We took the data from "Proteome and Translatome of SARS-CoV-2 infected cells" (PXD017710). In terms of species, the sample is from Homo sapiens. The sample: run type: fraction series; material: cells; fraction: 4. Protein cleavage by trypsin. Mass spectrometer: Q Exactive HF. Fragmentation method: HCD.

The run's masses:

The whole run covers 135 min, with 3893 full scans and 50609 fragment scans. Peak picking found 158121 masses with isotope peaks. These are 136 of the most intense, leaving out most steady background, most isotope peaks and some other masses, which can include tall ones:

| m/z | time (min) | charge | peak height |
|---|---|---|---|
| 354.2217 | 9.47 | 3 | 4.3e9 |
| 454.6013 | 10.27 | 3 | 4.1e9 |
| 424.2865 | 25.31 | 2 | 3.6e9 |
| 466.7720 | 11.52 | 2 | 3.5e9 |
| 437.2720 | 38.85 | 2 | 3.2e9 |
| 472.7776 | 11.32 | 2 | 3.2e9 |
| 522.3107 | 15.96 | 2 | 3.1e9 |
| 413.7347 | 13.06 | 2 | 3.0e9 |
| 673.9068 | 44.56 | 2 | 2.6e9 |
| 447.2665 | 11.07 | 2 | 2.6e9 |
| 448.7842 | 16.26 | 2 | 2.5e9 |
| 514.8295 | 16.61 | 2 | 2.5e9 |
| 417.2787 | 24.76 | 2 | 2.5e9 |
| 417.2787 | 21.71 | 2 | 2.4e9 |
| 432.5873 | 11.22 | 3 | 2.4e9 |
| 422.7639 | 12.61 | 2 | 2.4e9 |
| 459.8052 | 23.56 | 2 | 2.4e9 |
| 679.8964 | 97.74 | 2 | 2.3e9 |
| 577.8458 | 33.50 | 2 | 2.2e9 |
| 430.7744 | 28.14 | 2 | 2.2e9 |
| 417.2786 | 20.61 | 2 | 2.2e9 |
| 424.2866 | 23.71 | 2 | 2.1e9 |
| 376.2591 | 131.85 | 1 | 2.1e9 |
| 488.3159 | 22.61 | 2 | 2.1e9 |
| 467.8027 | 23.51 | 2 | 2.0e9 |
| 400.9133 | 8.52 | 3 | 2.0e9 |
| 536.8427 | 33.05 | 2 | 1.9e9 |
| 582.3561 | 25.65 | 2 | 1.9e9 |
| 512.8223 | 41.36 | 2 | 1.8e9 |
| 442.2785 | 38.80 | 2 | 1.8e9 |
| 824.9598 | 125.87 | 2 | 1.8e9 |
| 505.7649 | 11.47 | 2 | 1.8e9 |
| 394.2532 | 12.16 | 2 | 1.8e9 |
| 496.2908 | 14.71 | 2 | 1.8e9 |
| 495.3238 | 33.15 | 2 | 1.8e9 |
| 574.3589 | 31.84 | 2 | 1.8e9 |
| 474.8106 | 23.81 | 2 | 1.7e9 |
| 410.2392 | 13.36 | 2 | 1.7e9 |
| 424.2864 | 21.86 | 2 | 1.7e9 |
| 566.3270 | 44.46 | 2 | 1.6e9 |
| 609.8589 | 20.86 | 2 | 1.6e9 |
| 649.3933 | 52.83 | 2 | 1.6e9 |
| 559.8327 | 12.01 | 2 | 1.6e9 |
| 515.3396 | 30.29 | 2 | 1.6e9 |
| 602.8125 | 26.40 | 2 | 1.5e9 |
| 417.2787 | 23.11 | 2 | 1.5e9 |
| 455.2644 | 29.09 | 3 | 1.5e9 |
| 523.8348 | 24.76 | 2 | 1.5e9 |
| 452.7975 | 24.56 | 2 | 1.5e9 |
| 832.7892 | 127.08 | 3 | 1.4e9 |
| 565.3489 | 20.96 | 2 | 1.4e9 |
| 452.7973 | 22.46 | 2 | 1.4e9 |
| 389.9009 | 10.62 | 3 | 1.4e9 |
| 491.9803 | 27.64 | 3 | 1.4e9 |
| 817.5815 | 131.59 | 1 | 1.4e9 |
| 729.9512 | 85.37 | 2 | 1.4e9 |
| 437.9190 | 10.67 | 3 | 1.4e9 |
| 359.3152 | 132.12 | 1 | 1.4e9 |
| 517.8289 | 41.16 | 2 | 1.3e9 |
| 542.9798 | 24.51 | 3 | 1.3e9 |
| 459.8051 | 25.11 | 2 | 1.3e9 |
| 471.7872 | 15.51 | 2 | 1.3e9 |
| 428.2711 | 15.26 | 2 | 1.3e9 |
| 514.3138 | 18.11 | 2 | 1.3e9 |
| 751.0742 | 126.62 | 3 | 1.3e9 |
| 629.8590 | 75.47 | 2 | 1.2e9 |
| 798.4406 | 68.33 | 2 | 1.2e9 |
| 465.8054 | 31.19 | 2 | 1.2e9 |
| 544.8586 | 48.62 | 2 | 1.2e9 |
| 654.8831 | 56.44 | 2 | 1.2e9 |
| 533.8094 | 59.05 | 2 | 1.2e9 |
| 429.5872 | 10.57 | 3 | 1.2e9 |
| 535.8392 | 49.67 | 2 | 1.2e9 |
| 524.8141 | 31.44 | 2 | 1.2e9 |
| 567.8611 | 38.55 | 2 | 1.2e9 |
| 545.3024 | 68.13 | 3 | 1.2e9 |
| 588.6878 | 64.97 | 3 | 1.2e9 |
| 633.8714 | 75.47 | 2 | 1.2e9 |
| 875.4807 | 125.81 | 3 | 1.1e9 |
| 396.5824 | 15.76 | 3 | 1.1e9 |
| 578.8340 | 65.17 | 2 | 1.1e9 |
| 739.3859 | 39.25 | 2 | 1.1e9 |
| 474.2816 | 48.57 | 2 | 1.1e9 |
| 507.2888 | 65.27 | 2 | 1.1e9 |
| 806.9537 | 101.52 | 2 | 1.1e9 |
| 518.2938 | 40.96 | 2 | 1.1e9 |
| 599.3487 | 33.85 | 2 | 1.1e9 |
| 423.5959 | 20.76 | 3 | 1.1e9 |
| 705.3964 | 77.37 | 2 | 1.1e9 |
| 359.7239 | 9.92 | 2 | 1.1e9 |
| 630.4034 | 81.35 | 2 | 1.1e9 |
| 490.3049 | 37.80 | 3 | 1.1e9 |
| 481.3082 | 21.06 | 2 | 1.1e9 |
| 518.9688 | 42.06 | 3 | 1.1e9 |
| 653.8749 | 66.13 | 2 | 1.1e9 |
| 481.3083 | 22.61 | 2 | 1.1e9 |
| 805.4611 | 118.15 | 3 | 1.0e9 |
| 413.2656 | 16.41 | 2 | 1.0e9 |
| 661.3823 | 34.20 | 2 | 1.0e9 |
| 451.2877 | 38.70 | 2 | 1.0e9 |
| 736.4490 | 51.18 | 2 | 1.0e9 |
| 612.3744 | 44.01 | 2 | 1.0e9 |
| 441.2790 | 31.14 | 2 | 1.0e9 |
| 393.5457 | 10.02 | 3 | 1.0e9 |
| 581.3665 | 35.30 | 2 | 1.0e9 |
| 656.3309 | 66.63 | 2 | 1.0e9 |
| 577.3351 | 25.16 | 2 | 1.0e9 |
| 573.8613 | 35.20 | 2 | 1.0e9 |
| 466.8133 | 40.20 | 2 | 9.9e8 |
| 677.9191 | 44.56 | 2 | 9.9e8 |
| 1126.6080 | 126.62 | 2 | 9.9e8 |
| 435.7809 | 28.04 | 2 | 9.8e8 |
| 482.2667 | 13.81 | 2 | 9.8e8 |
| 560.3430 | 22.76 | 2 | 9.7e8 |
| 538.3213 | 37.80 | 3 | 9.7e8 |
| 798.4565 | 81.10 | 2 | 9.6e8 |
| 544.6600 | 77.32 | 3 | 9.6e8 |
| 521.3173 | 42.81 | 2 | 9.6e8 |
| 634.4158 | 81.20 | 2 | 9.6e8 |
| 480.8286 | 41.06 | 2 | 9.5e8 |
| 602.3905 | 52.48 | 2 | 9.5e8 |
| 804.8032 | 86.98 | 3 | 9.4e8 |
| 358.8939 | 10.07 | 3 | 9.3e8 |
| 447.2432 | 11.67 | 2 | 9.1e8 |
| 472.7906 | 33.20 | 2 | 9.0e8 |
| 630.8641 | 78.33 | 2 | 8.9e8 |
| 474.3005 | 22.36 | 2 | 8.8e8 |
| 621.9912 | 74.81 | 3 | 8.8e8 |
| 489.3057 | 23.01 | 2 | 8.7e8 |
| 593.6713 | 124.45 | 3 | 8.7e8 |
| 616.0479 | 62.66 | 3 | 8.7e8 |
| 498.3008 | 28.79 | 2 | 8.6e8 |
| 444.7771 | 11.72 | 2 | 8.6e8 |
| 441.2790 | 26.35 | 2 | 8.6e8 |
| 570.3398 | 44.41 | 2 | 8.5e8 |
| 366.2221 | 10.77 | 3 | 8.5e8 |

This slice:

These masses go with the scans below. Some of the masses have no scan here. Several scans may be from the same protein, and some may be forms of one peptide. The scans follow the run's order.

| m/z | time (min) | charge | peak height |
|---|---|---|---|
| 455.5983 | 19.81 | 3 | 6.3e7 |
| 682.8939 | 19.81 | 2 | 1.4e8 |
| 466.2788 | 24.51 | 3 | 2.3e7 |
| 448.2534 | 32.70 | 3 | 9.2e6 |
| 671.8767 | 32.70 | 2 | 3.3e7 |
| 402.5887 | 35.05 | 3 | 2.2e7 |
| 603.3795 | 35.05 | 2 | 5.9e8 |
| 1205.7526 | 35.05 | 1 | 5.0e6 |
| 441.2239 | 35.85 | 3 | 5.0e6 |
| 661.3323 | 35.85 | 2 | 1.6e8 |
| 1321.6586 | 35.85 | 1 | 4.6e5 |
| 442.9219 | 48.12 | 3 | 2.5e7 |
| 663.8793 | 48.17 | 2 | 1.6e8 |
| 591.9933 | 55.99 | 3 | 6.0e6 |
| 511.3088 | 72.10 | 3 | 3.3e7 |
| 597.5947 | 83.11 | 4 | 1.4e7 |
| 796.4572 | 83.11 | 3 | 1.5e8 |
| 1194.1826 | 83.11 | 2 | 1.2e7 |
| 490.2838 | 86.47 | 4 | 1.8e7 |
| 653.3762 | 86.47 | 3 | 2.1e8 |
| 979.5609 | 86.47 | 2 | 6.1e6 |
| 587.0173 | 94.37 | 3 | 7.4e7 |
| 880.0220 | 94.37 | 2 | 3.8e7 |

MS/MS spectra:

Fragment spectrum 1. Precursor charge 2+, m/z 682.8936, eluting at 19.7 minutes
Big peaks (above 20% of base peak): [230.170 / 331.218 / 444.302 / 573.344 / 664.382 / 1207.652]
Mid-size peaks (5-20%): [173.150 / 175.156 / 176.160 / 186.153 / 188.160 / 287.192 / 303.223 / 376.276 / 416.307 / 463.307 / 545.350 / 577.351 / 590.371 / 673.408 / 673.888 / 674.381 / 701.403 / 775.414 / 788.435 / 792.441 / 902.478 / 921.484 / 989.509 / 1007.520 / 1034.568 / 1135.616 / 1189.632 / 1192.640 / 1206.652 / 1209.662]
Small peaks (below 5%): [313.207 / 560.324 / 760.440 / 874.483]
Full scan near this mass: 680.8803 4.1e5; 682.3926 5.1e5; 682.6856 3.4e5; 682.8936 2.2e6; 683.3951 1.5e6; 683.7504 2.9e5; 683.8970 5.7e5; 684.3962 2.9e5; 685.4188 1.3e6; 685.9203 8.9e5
Candidate peptides:
- [+229.1629]-TLEQSNSK[+229.1629] [almost certain]
Source protein: Keratin, type I cytoskeletal 20 (KRT20, P35900) (or a close relative)
Marked peaks:
- 230.170: intact tag
- 303.223: a1+
- 331.218: b1+
- 376.276: y1+
- 416.307: a2+
- 444.302: b2+
- 463.307: y2+
- 545.350: a3+
- 560.324: y3-NH3+
- 573.344: b3+
- 577.351: y3+
- 664.382: y4+
- 673.408: a4+
- 673.888: precursor-H2O++
- 674.381: precursor-NH3++
- 701.403: b4+
- 760.440: a5+
- 775.414: y5-NH3+
- 788.435: b5+
- 792.441: y5+
- 874.483: a6+
- 902.478: b6+
- 921.484: y6+
- 989.509: b7+
- 1034.568: y7+

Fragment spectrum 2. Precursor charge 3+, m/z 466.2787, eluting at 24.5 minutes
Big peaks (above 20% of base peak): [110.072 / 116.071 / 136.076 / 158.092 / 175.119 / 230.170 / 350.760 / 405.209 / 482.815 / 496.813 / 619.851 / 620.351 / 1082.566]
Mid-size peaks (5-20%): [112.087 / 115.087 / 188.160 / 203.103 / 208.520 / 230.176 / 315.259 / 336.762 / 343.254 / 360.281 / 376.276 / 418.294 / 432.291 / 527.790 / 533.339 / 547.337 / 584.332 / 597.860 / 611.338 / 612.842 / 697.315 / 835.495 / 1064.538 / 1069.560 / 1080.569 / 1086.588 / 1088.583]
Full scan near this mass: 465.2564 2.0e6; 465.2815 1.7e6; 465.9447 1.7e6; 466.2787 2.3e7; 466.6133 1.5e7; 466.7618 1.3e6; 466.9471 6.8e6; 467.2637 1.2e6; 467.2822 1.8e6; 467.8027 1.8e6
Candidate peptides:
- [+229.1629]-LK[+229.1629]YETER [almost certain]
Source protein: Keratin, type I cytoskeletal 20 (KRT20, P35900) (or a close relative)
Marked peaks:
- 112.087: R-NH3 immonium
- 136.076: Y immonium
- 158.092: y1-NH3+
- 175.119: y1+
- 230.170: intact tag
- 315.259: a1+
- 343.254: b1+
- 350.760: b2++
- 405.209: y3+
- 432.291: b3++
- 496.813: b4++
- 527.790: y6++
- 547.337: b5++
- 697.315: y5+

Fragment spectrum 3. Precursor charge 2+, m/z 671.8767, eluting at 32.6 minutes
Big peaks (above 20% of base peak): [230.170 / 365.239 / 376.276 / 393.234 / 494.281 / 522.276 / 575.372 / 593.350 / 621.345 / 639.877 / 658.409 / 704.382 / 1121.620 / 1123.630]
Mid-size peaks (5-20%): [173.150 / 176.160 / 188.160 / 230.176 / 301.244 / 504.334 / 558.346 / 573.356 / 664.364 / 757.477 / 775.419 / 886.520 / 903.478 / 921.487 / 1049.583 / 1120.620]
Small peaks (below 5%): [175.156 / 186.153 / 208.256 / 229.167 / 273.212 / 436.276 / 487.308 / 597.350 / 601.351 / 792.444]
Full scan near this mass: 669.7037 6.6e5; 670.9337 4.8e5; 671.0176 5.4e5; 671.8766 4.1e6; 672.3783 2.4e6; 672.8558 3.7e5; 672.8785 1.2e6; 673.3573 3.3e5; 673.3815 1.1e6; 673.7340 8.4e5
Candidate peptides:
- [+229.1629]-YEVM[+15.9949]AQK[+229.1629] [almost certain]
Source protein: Keratin, type I cytoskeletal 20 (KRT20, P35900) (or a close relative)
Marked peaks:
- 230.170: intact tag
- 365.239: a1+
- 376.276: y1+
- 393.234: b1+
- 487.308: y2-NH3+
- 494.281: a2+
- 504.334: y2+
- 522.276: b2+
- 558.346: y3-NH3+
- 575.372: y3+
- 593.350: a3+
- 621.345: b3+
- 639.877: precursor-CH4SO++
- 658.409: y4-CH4SO+
- 704.382: b4-CH4SO+
- 757.477: y5-CH4SO+
- 775.419: b5-CH4SO+
- 886.520: y6-CH4SO+
- 903.478: b6-CH4SO+

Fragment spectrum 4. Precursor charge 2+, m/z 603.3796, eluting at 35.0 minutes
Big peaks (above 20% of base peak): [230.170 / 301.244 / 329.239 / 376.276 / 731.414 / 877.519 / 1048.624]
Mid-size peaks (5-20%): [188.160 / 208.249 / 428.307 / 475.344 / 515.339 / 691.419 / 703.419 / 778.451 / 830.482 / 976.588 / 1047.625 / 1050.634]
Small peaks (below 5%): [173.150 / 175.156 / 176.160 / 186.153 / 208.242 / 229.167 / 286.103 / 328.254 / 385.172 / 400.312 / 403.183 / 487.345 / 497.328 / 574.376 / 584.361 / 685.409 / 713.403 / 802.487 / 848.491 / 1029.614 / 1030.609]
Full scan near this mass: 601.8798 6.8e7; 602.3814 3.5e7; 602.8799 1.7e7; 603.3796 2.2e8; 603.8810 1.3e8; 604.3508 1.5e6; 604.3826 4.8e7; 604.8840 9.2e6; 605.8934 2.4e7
Candidate peptides:
- [+229.1629]-VVSSEVK[+229.1629] [almost certain]
Source protein: Keratin, type I cytoskeletal 20 (KRT20, P35900) (or a close relative)
Marked peaks:
- 230.170: intact tag
- 301.244: a1+
- 329.239: b1+
- 376.276: y1+
- 400.312: a2+
- 403.183: int VSSE
- 428.307: b2+
- 475.344: y2+
- 487.345: a3+
- 497.328: b3-H2O+
- 515.339: b3+
- 584.361: b4-H2O+
- 691.419: y4+
- 703.419: a5+
- 713.403: b5-H2O+
- 731.414: b5+
- 778.451: y5+
- 802.487: a6+
- 830.482: b6+
- 877.519: y6+

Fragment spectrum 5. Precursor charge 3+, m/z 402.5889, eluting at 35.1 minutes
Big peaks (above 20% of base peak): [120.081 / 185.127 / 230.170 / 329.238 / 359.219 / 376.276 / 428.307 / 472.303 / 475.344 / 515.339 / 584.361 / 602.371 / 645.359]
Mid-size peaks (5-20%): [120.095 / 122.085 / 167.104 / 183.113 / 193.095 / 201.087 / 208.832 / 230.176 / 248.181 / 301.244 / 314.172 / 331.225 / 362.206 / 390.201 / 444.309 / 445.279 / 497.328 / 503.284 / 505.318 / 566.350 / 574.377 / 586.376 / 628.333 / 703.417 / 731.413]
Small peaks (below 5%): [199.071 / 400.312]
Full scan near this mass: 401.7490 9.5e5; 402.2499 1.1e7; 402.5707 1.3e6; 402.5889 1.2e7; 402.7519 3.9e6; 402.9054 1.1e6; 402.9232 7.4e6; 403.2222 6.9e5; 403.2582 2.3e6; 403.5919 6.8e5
Same neutral mass as scan 4, in a different charge state and at about the same time. Recurring here: that scan's b1+, b2+, b3+, b5+, y1+ and y2+.
Candidate peptides:
- [+229.1629]-VVSSEVK[+229.1629] [almost certain]
Source protein: Keratin, type I cytoskeletal 20 (KRT20, P35900) (or a close relative)
Marked peaks:
- 230.170: intact tag
- 301.244: a1+
- 329.238: b1+
- 376.276: y1+
- 400.312: a2+
- 428.307: b2+
- 475.344: y2+
- 497.328: b3-H2O+
- 515.339: b3+
- 574.377: a4+
- 584.361: b4-H2O+
- 586.376: y3-H2O+
- 602.371: b4+
- 703.417: a5+
- 731.413: b5+

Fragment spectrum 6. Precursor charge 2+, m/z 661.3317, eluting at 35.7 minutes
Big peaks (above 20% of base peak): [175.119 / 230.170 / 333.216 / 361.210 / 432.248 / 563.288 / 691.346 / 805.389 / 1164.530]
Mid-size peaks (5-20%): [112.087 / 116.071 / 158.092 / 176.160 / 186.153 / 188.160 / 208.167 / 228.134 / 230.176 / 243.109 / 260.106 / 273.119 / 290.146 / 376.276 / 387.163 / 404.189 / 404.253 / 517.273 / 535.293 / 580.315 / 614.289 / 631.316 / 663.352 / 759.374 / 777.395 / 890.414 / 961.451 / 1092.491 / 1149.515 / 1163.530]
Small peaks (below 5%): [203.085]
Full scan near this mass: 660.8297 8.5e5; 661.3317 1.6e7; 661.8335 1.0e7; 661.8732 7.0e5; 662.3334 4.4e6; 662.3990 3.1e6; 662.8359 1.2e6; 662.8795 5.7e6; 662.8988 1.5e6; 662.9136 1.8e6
Candidate peptides:
- [+229.1629]-MAMQNLNDR [almost certain]
Source protein: Keratin, type I cytoskeletal 20 (KRT20, P35900) (or a close relative)
Marked peaks:
- 112.087: R-NH3 immonium
- 158.092: y1-NH3+
- 175.119: y1+
- 203.085: int AM
- 228.134: int NL
- 230.170: intact tag
- 243.109: int QN
- 260.106: int MQ
- 273.119: y2-NH3+
- 290.146: y2+
- 333.216: a1+
- 361.210: b1+
- 387.163: y3-NH3+
- 404.189: y3+
- 404.253: a2+
- 432.248: b2+
- 517.273: y4+
- 535.293: a3+
- 563.288: b3+
- 614.289: y5-NH3+
- 631.316: y5+
- 663.352: a4+
- 691.346: b4+
- 759.374: y6+
- 777.395: a5+
- 805.389: b5+
- 890.414: y7+
- 961.451: y8+

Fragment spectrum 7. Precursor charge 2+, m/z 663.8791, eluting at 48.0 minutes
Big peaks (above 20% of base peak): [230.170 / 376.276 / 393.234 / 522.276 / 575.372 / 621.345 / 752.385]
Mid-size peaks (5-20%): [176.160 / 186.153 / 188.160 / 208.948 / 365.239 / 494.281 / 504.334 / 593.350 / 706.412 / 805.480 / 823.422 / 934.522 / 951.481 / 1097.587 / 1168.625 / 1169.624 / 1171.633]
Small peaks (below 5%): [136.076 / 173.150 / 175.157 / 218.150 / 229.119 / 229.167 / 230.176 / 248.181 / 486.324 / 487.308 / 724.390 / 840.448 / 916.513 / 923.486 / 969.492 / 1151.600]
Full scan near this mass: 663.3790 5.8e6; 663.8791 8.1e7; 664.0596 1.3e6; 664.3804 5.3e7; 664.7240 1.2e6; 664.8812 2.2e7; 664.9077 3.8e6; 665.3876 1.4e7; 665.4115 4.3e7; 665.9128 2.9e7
Relative to scan 3, the neutral mass is about 16.00 Da lighter. The peaks in common include that scan's b1+, b2+, b3+, y1+, y2+ and y3+.
Candidate peptides:
- [+229.1629]-YEVMAQK[+229.1629] [almost certain]
Source protein: Keratin, type I cytoskeletal 20 (KRT20, P35900) (or a close relative)
Marked peaks:
- 136.076: Y immonium
- 229.119: int EV
- 230.170: intact tag
- 365.239: a1+
- 376.276: y1+
- 393.234: b1+
- 486.324: y2-H2O+
- 487.308: y2-NH3+
- 494.281: a2+
- 504.334: y2+
- 522.276: b2+
- 575.372: y3+
- 593.350: a3+
- 621.345: b3+
- 706.412: y4+
- 724.390: a4+
- 752.385: b4+
- 805.480: y5+
- 823.422: b5+
- 916.513: y6-H2O+
- 923.486: a6+
- 934.522: y6+
- 951.481: b6+

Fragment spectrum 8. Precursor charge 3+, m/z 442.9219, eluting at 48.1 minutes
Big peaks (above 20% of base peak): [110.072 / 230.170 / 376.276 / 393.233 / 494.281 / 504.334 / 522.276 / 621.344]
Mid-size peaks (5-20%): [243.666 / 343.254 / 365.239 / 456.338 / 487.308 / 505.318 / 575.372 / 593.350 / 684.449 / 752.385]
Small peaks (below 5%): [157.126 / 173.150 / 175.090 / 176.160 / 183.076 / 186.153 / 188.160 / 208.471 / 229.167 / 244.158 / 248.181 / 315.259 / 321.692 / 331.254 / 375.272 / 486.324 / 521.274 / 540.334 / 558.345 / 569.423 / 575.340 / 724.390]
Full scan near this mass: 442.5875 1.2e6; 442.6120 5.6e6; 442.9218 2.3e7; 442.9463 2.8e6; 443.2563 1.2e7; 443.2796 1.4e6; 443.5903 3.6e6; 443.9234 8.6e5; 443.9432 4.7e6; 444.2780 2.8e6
The same neutral mass as scan 7, at another charge and at about the same time. The peaks in common include that scan's b1+, b2+, b3+, b4+, y1+, y2+ and y3+.
Candidate peptides:
- [+229.1629]-YEVMAQK[+229.1629] [almost certain]
Source protein: Keratin, type I cytoskeletal 20 (KRT20, P35900) (or a close relative)
Marked peaks:
- 230.170: intact tag
- 244.158: y2-NH3++
- 365.239: a1+
- 376.276: y1+
- 393.233: b1+
- 486.324: y2-H2O+
- 487.308: y2-NH3+
- 494.281: a2+
- 504.334: y2+
- 522.276: b2+
- 558.345: y3-NH3+
- 575.372: y3+
- 593.350: a3+
- 621.344: b3+
- 724.390: a4+
- 752.385: b4+

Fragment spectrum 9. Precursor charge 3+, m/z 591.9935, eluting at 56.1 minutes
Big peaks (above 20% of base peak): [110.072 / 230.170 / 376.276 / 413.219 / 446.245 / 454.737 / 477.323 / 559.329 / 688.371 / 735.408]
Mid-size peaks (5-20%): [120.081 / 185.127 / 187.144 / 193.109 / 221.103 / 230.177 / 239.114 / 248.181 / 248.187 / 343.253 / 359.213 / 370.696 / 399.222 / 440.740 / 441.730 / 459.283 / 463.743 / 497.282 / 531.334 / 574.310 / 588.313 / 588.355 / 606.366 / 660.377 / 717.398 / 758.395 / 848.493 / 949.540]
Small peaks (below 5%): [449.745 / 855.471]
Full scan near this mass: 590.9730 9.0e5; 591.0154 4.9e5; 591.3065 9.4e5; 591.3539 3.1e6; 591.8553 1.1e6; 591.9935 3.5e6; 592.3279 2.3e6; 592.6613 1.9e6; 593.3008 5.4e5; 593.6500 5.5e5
Candidate peptides:
- [+229.1629]-ESLEHTLEETK[+229.1629] [almost certain]
Source protein: Keratin, type I cytoskeletal 20 (KRT20, P35900) (or a close relative)
Marked peaks:
- 110.072: H immonium
- 221.103: int HT-H2O
- 230.170: intact tag
- 239.114: int HT
- 359.213: b1+
- 376.276: y1+
- 413.219: b5++
- 446.245: b2+
- 454.737: b6-H2O++
- 463.743: b6++
- 477.323: y2+
- 531.334: a3+
- 559.329: b3+
- 588.355: y3-H2O+
- 606.366: y3+
- 660.377: a4+
- 688.371: b4+
- 717.398: y4-H2O+
- 735.408: y4+
- 848.493: y5+
- 949.540: y6+

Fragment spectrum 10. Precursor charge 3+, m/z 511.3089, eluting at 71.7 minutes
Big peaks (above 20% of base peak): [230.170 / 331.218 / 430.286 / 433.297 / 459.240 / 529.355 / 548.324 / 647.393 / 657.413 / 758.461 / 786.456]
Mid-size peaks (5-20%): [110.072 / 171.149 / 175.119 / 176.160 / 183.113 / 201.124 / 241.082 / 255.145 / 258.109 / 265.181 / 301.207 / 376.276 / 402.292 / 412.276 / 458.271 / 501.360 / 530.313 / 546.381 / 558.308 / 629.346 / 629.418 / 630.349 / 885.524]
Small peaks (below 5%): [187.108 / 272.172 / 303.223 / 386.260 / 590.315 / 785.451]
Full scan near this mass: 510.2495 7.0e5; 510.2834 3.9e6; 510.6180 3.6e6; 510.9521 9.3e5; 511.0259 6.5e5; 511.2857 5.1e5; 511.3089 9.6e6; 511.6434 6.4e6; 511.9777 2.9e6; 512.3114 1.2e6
Candidate peptides:
- [+229.1629]-TVVQEVVDGK[+229.1629] [almost certain]
Source protein: Keratin, type I cytoskeletal 20 (KRT20, P35900) (or a close relative)
Marked peaks:
- 230.170: intact tag
- 258.109: int QE
- 303.223: a1+
- 331.218: b1+
- 376.276: y1+
- 402.292: a2+
- 412.276: b2-H2O+
- 430.286: b2+
- 433.297: y2+
- 501.360: a3+
- 529.355: b3+
- 530.313: y3-H2O+
- 548.324: y3+
- 629.418: a4+
- 647.393: y4+
- 657.413: b4+
- 758.461: a5+
- 786.456: b5+
- 885.524: b6+

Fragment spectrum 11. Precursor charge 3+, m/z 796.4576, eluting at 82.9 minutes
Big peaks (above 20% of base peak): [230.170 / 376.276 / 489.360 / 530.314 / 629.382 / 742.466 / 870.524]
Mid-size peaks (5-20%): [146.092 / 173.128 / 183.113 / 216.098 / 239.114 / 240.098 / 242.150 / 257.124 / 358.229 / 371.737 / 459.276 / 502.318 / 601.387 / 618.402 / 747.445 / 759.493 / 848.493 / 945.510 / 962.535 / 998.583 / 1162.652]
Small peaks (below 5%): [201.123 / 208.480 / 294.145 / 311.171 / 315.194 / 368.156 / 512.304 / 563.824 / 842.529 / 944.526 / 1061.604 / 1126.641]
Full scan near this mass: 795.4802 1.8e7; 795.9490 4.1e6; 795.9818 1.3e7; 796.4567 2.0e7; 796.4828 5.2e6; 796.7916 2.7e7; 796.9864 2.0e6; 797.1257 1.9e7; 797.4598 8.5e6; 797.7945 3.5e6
Candidate peptides:
- [+229.1629]-QTAVLQQQVTVNTEELK[+229.1629] [almost certain]
Source protein: Keratin, type I cytoskeletal 20 (KRT20, P35900) (or a close relative)
Marked peaks:
- 173.128: int VT-CO
- 183.113: int VT-H2O
- 201.123: int VT
- 216.098: int NT
- 230.170: intact tag
- 242.150: int LQ
- 257.124: int QQ
- 358.229: b1+
- 376.276: y1+
- 459.276: b2+
- 489.360: y2+
- 502.318: a3+
- 512.304: b3-H2O+
- 530.314: b3+
- 601.387: a4+
- 618.402: y3+
- 629.382: b4+
- 742.466: b5+
- 747.445: y4+
- 842.529: a6+
- 848.493: y5+
- 870.524: b6+
- 944.526: y6-H2O+
- 945.510: y6-NH3+
- 962.535: y6+
- 998.583: b7+
- 1061.604: y7+
- 1126.641: b8+
- 1162.652: y8+

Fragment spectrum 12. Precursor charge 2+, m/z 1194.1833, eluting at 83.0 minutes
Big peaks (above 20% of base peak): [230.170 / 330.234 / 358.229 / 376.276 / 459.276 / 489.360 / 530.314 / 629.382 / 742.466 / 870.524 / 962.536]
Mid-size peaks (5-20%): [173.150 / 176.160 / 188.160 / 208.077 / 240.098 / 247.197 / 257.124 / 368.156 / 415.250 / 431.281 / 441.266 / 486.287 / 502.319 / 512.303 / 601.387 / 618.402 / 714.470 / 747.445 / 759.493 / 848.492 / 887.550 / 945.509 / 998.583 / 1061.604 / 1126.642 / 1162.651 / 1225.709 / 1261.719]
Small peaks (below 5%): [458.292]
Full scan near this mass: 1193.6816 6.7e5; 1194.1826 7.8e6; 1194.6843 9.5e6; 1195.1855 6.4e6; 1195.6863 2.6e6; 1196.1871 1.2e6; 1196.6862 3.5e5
The same neutral mass as scan 11, at another charge and at about the same time. The peaks in common include that scan's y1+, y2+, y3+, y4+, y5+, y6+, y7+ and y8+.
Candidate peptides:
- [+229.1629]-QTAVLQQQVTVNTEELK[+229.1629] [almost certain]
Source protein: Keratin, type I cytoskeletal 20 (KRT20, P35900) (or a close relative)
Marked peaks:
- 230.170: intact tag
- 257.124: int QQ
- 330.234: a1+
- 358.229: b1+
- 376.276: y1+
- 431.281: a2+
- 441.266: b2-H2O+
- 459.276: b2+
- 489.360: y2+
- 502.319: a3+
- 512.303: b3-H2O+
- 530.314: b3+
- 601.387: a4+
- 618.402: y3+
- 629.382: b4+
- 714.470: a5+
- 742.466: b5+
- 747.445: y4+
- 848.492: y5+
- 870.524: b6+
- 945.509: y6-NH3+
- 962.536: y6+
- 998.583: b7+
- 1061.604: y7+
- 1126.642: b8+
- 1162.651: y8+
- 1225.709: b9+
- 1261.719: y9+

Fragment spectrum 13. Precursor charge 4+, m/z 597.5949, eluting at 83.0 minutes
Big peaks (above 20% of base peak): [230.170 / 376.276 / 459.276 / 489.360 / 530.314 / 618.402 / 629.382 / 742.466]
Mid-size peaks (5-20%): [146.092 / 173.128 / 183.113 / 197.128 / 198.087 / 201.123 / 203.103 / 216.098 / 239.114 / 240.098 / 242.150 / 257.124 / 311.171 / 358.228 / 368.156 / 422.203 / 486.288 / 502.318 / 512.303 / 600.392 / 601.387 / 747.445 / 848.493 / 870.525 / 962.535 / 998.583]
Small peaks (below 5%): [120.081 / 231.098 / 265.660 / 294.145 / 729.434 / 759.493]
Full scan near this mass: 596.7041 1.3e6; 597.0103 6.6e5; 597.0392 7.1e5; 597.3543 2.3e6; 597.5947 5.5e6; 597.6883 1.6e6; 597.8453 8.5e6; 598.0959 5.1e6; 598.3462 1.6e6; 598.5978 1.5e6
The same neutral mass as scan 11, in a different charge state and at about the same time. Recurring here: that scan's b6+, b7+, y1+, y2+, y3+, y4+, y5+ and y6+.
Candidate peptides:
- [+229.1629]-QTAVLQQQVTVNTEELK[+229.1629] [almost certain]
Source protein: Keratin, type I cytoskeletal 20 (KRT20, P35900) (or a close relative)
Marked peaks:
- 173.128: int VT-CO
- 183.113: int VT-H2O
- 198.087: int NT-H2O
- 201.123: int VT
- 203.103: int TE-CO
- 216.098: int NT
- 230.170: intact tag
- 231.098: int TE
- 242.150: int LQ
- 257.124: int QQ
- 358.228: b1+
- 376.276: y1+
- 459.276: b2+
- 489.360: y2+
- 502.318: a3+
- 512.303: b3-H2O+
- 530.314: b3+
- 600.392: y3-H2O+
- 601.387: a4+
- 618.402: y3+
- 629.382: b4+
- 729.434: y4-H2O+
- 742.466: b5+
- 747.445: y4+
- 848.493: y5+
- 870.525: b6+
- 962.535: y6+
- 998.583: b7+

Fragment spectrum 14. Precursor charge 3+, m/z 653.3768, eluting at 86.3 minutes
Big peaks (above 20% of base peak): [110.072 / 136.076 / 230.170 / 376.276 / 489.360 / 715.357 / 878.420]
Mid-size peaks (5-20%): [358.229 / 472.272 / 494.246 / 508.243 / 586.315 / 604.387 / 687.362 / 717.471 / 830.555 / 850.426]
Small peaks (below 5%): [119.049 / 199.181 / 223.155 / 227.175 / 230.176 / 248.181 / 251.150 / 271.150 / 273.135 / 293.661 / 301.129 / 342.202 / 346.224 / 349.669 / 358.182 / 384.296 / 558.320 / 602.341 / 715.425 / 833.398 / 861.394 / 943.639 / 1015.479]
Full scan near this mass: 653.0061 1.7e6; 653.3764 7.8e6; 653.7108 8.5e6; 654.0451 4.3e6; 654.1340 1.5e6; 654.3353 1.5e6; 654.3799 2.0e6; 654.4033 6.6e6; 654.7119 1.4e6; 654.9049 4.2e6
Candidate peptides:
- [+229.1629]-QNNEYHILLDIK[+229.1629] [almost certain]
Source protein: Keratin, type I cytoskeletal 20 (KRT20, P35900) (or a close relative)
Marked peaks:
- 110.072: H immonium
- 136.076: Y immonium
- 199.181: int IL-CO
- 223.155: int HI-CO
- 227.175: int IL
- 230.170: intact tag
- 251.150: int HI
- 273.135: int YH-CO
- 301.129: int YH
- 342.202: int LLD
- 358.229: b1+
- 376.276: y1+
- 472.272: b2+
- 489.360: y2+
- 508.243: b6++
- 558.320: a3+
- 586.315: b3+
- 604.387: y3+
- 687.362: a4+
- 715.357: b4+
- 717.471: y4+
- 830.555: y5+
- 850.426: a5+
- 861.394: b5-NH3+
- 878.420: b5+
- 943.639: y6+
- 1015.479: b6+

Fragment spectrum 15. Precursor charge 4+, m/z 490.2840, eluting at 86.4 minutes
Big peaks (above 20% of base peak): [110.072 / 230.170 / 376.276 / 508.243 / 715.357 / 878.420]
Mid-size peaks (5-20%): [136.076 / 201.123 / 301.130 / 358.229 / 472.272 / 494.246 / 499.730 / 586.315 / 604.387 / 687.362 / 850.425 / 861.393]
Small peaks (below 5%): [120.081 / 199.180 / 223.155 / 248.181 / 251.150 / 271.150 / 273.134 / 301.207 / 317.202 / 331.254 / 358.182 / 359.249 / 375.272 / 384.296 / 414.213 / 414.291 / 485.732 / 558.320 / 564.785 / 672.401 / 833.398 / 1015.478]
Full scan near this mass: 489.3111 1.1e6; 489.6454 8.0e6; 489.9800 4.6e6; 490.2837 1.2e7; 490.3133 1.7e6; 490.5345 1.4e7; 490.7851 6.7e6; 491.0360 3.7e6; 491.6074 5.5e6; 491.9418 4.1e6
Same neutral mass as scan 14, at another charge and at about the same time. Shared peaks include scan 14's b2+, b3+, b4+, b5+, b6+, b6++, y1+ and y3+.
Candidate peptides:
- [+229.1629]-QNNEYHILLDIK[+229.1629] [almost certain]
Source protein: Keratin, type I cytoskeletal 20 (KRT20, P35900) (or a close relative)
Marked peaks:
- 110.072: H immonium
- 136.076: Y immonium
- 223.155: int HI-CO
- 230.170: intact tag
- 251.150: int HI
- 273.134: int YH-CO
- 301.130: int YH
- 358.229: b1+
- 359.249: y1-NH3+
- 376.276: y1+
- 414.213: int YHI
- 472.272: b2+
- 499.730: b6-NH3++
- 508.243: b6++
- 558.320: a3+
- 564.785: b7++
- 586.315: b3+
- 604.387: y3+
- 687.362: a4+
- 715.357: b4+
- 850.425: a5+
- 861.393: b5-NH3+
- 878.420: b5+
- 1015.478: b6+

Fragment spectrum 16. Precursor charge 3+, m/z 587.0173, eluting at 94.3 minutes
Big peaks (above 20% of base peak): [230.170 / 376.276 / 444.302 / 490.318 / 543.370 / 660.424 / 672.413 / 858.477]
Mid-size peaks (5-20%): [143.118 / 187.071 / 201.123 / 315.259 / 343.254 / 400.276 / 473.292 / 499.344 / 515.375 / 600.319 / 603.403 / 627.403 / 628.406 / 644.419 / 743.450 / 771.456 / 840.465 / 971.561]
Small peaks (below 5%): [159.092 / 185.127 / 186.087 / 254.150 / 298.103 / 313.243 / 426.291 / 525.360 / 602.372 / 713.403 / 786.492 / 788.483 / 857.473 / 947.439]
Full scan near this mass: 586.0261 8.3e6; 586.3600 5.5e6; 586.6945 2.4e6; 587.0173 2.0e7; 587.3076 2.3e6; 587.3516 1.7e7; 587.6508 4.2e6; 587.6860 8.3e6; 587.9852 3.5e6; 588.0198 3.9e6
Candidate peptides:
- [+229.1629]-LTVEADLQGLNK[+229.1629] [almost certain]
Source protein: Keratin, type I cytoskeletal 20 (KRT20, P35900) (or a close relative)
Marked peaks:
- 186.087: int QG
- 187.071: int AD
- 201.123: int TV
- 230.170: intact tag
- 315.259: a1+
- 343.254: b1+
- 376.276: y1+
- 426.291: b2-H2O+
- 444.302: b2+
- 473.292: y2-NH3+
- 490.318: y2+
- 515.375: a3+
- 525.360: b3-H2O+
- 543.370: b3+
- 603.403: y3+
- 644.419: a4+
- 660.424: y4+
- 672.413: b4+
- 743.450: b5+
- 771.456: y5-NH3+
- 788.483: y5+
- 840.465: b6-H2O+
- 858.477: b6+
- 971.561: b7+

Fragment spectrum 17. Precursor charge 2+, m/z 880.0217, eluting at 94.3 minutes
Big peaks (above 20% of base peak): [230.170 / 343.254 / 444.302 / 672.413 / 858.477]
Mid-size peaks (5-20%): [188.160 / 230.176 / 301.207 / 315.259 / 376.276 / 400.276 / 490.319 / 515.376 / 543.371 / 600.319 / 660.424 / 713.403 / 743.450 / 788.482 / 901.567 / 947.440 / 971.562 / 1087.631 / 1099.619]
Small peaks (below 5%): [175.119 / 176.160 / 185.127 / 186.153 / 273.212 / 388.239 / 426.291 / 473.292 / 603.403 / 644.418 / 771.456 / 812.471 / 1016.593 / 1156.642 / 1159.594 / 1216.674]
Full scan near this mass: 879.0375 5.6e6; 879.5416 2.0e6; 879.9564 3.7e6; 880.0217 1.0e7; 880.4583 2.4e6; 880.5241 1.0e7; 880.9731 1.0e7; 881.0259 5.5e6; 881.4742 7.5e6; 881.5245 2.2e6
The same neutral mass as scan 16, in a different charge state and at about the same time. Shared peaks include scan 16's b5+, b6+, b7+, y1+, y2+, y3+, y4+ and y5+.
Candidate peptides:
- [+229.1629]-LTVEADLQGLNK[+229.1629] [almost certain]
Source protein: Keratin, type I cytoskeletal 20 (KRT20, P35900) (or a close relative)
Marked peaks:
- 230.170: intact tag
- 315.259: a1+
- 343.254: b1+
- 376.276: y1+
- 426.291: b2-H2O+
- 444.302: b2+
- 473.292: y2-NH3+
- 490.319: y2+
- 515.376: a3+
- 543.371: b3+
- 603.403: y3+
- 644.418: a4+
- 660.424: y4+
- 672.413: b4+
- 743.450: b5+
- 771.456: y5-NH3+
- 788.482: y5+
- 858.477: b6+
- 901.567: y6+
- 971.562: b7+
- 1016.593: y7+
- 1087.631: y8+
- 1099.619: b8+
- 1156.642: b9+
- 1216.674: y9+

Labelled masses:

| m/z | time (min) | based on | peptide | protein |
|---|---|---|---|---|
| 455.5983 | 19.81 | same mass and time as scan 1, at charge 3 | [+229.1629]-TLEQSNSK[+229.1629] | KRT20 (or a close relative) |
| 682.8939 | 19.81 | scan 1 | [+229.1629]-TLEQSNSK[+229.1629] | KRT20 (or a close relative) |
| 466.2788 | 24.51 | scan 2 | [+229.1629]-LK[+229.1629]YETER | KRT20 (or a close relative) |
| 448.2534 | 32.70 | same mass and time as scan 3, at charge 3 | [+229.1629]-YEVM[+15.9949]AQK[+229.1629] | KRT20 (or a close relative) |
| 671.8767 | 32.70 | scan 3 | [+229.1629]-YEVM[+15.9949]AQK[+229.1629] | KRT20 (or a close relative) |
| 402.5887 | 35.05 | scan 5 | [+229.1629]-VVSSEVK[+229.1629] | KRT20 (or a close relative) |
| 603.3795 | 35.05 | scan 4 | [+229.1629]-VVSSEVK[+229.1629] | KRT20 (or a close relative) |
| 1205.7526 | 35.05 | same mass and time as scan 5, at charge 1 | [+229.1629]-VVSSEVK[+229.1629] | KRT20 (or a close relative) |
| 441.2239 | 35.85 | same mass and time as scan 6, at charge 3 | [+229.1629]-MAMQNLNDR | KRT20 (or a close relative) |
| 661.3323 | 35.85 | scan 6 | [+229.1629]-MAMQNLNDR | KRT20 (or a close relative) |
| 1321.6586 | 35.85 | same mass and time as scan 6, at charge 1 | [+229.1629]-MAMQNLNDR | KRT20 (or a close relative) |
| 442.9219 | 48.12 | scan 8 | [+229.1629]-YEVMAQK[+229.1629] | KRT20 (or a close relative) |
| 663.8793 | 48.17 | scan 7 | [+229.1629]-YEVMAQK[+229.1629] | KRT20 (or a close relative) |
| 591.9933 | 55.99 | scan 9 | [+229.1629]-ESLEHTLEETK[+229.1629] | KRT20 (or a close relative) |
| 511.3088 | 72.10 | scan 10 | [+229.1629]-TVVQEVVDGK[+229.1629] | KRT20 (or a close relative) |
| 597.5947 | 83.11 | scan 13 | [+229.1629]-QTAVLQQQVTVNTEELK[+229.1629] | KRT20 (or a close relative) |
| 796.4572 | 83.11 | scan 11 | [+229.1629]-QTAVLQQQVTVNTEELK[+229.1629] | KRT20 (or a close relative) |
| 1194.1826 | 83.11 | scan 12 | [+229.1629]-QTAVLQQQVTVNTEELK[+229.1629] | KRT20 (or a close relative) |
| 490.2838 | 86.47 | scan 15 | [+229.1629]-QNNEYHILLDIK[+229.1629] | KRT20 (or a close relative) |
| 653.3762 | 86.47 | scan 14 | [+229.1629]-QNNEYHILLDIK[+229.1629] | KRT20 (or a close relative) |
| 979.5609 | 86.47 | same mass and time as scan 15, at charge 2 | [+229.1629]-QNNEYHILLDIK[+229.1629] | KRT20 (or a close relative) |
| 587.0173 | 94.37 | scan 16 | [+229.1629]-LTVEADLQGLNK[+229.1629] | KRT20 (or a close relative) |
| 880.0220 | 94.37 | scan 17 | [+229.1629]-LTVEADLQGLNK[+229.1629] | KRT20 (or a close relative) |

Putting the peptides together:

- Scans 1, 2, 3, 4, 5, 6, 7, 8, 9, 10, 11, 12, 13, 14, 15, 16 and 17: 10 peptides of Keratin, type I cytoskeletal 20 (KRT20, P35900). These scans cover residues 72-80, 90-97, 157-163, 167-178, 246-252, 264-280, 308-318, 349-360 and 402-418 of its 424 residues.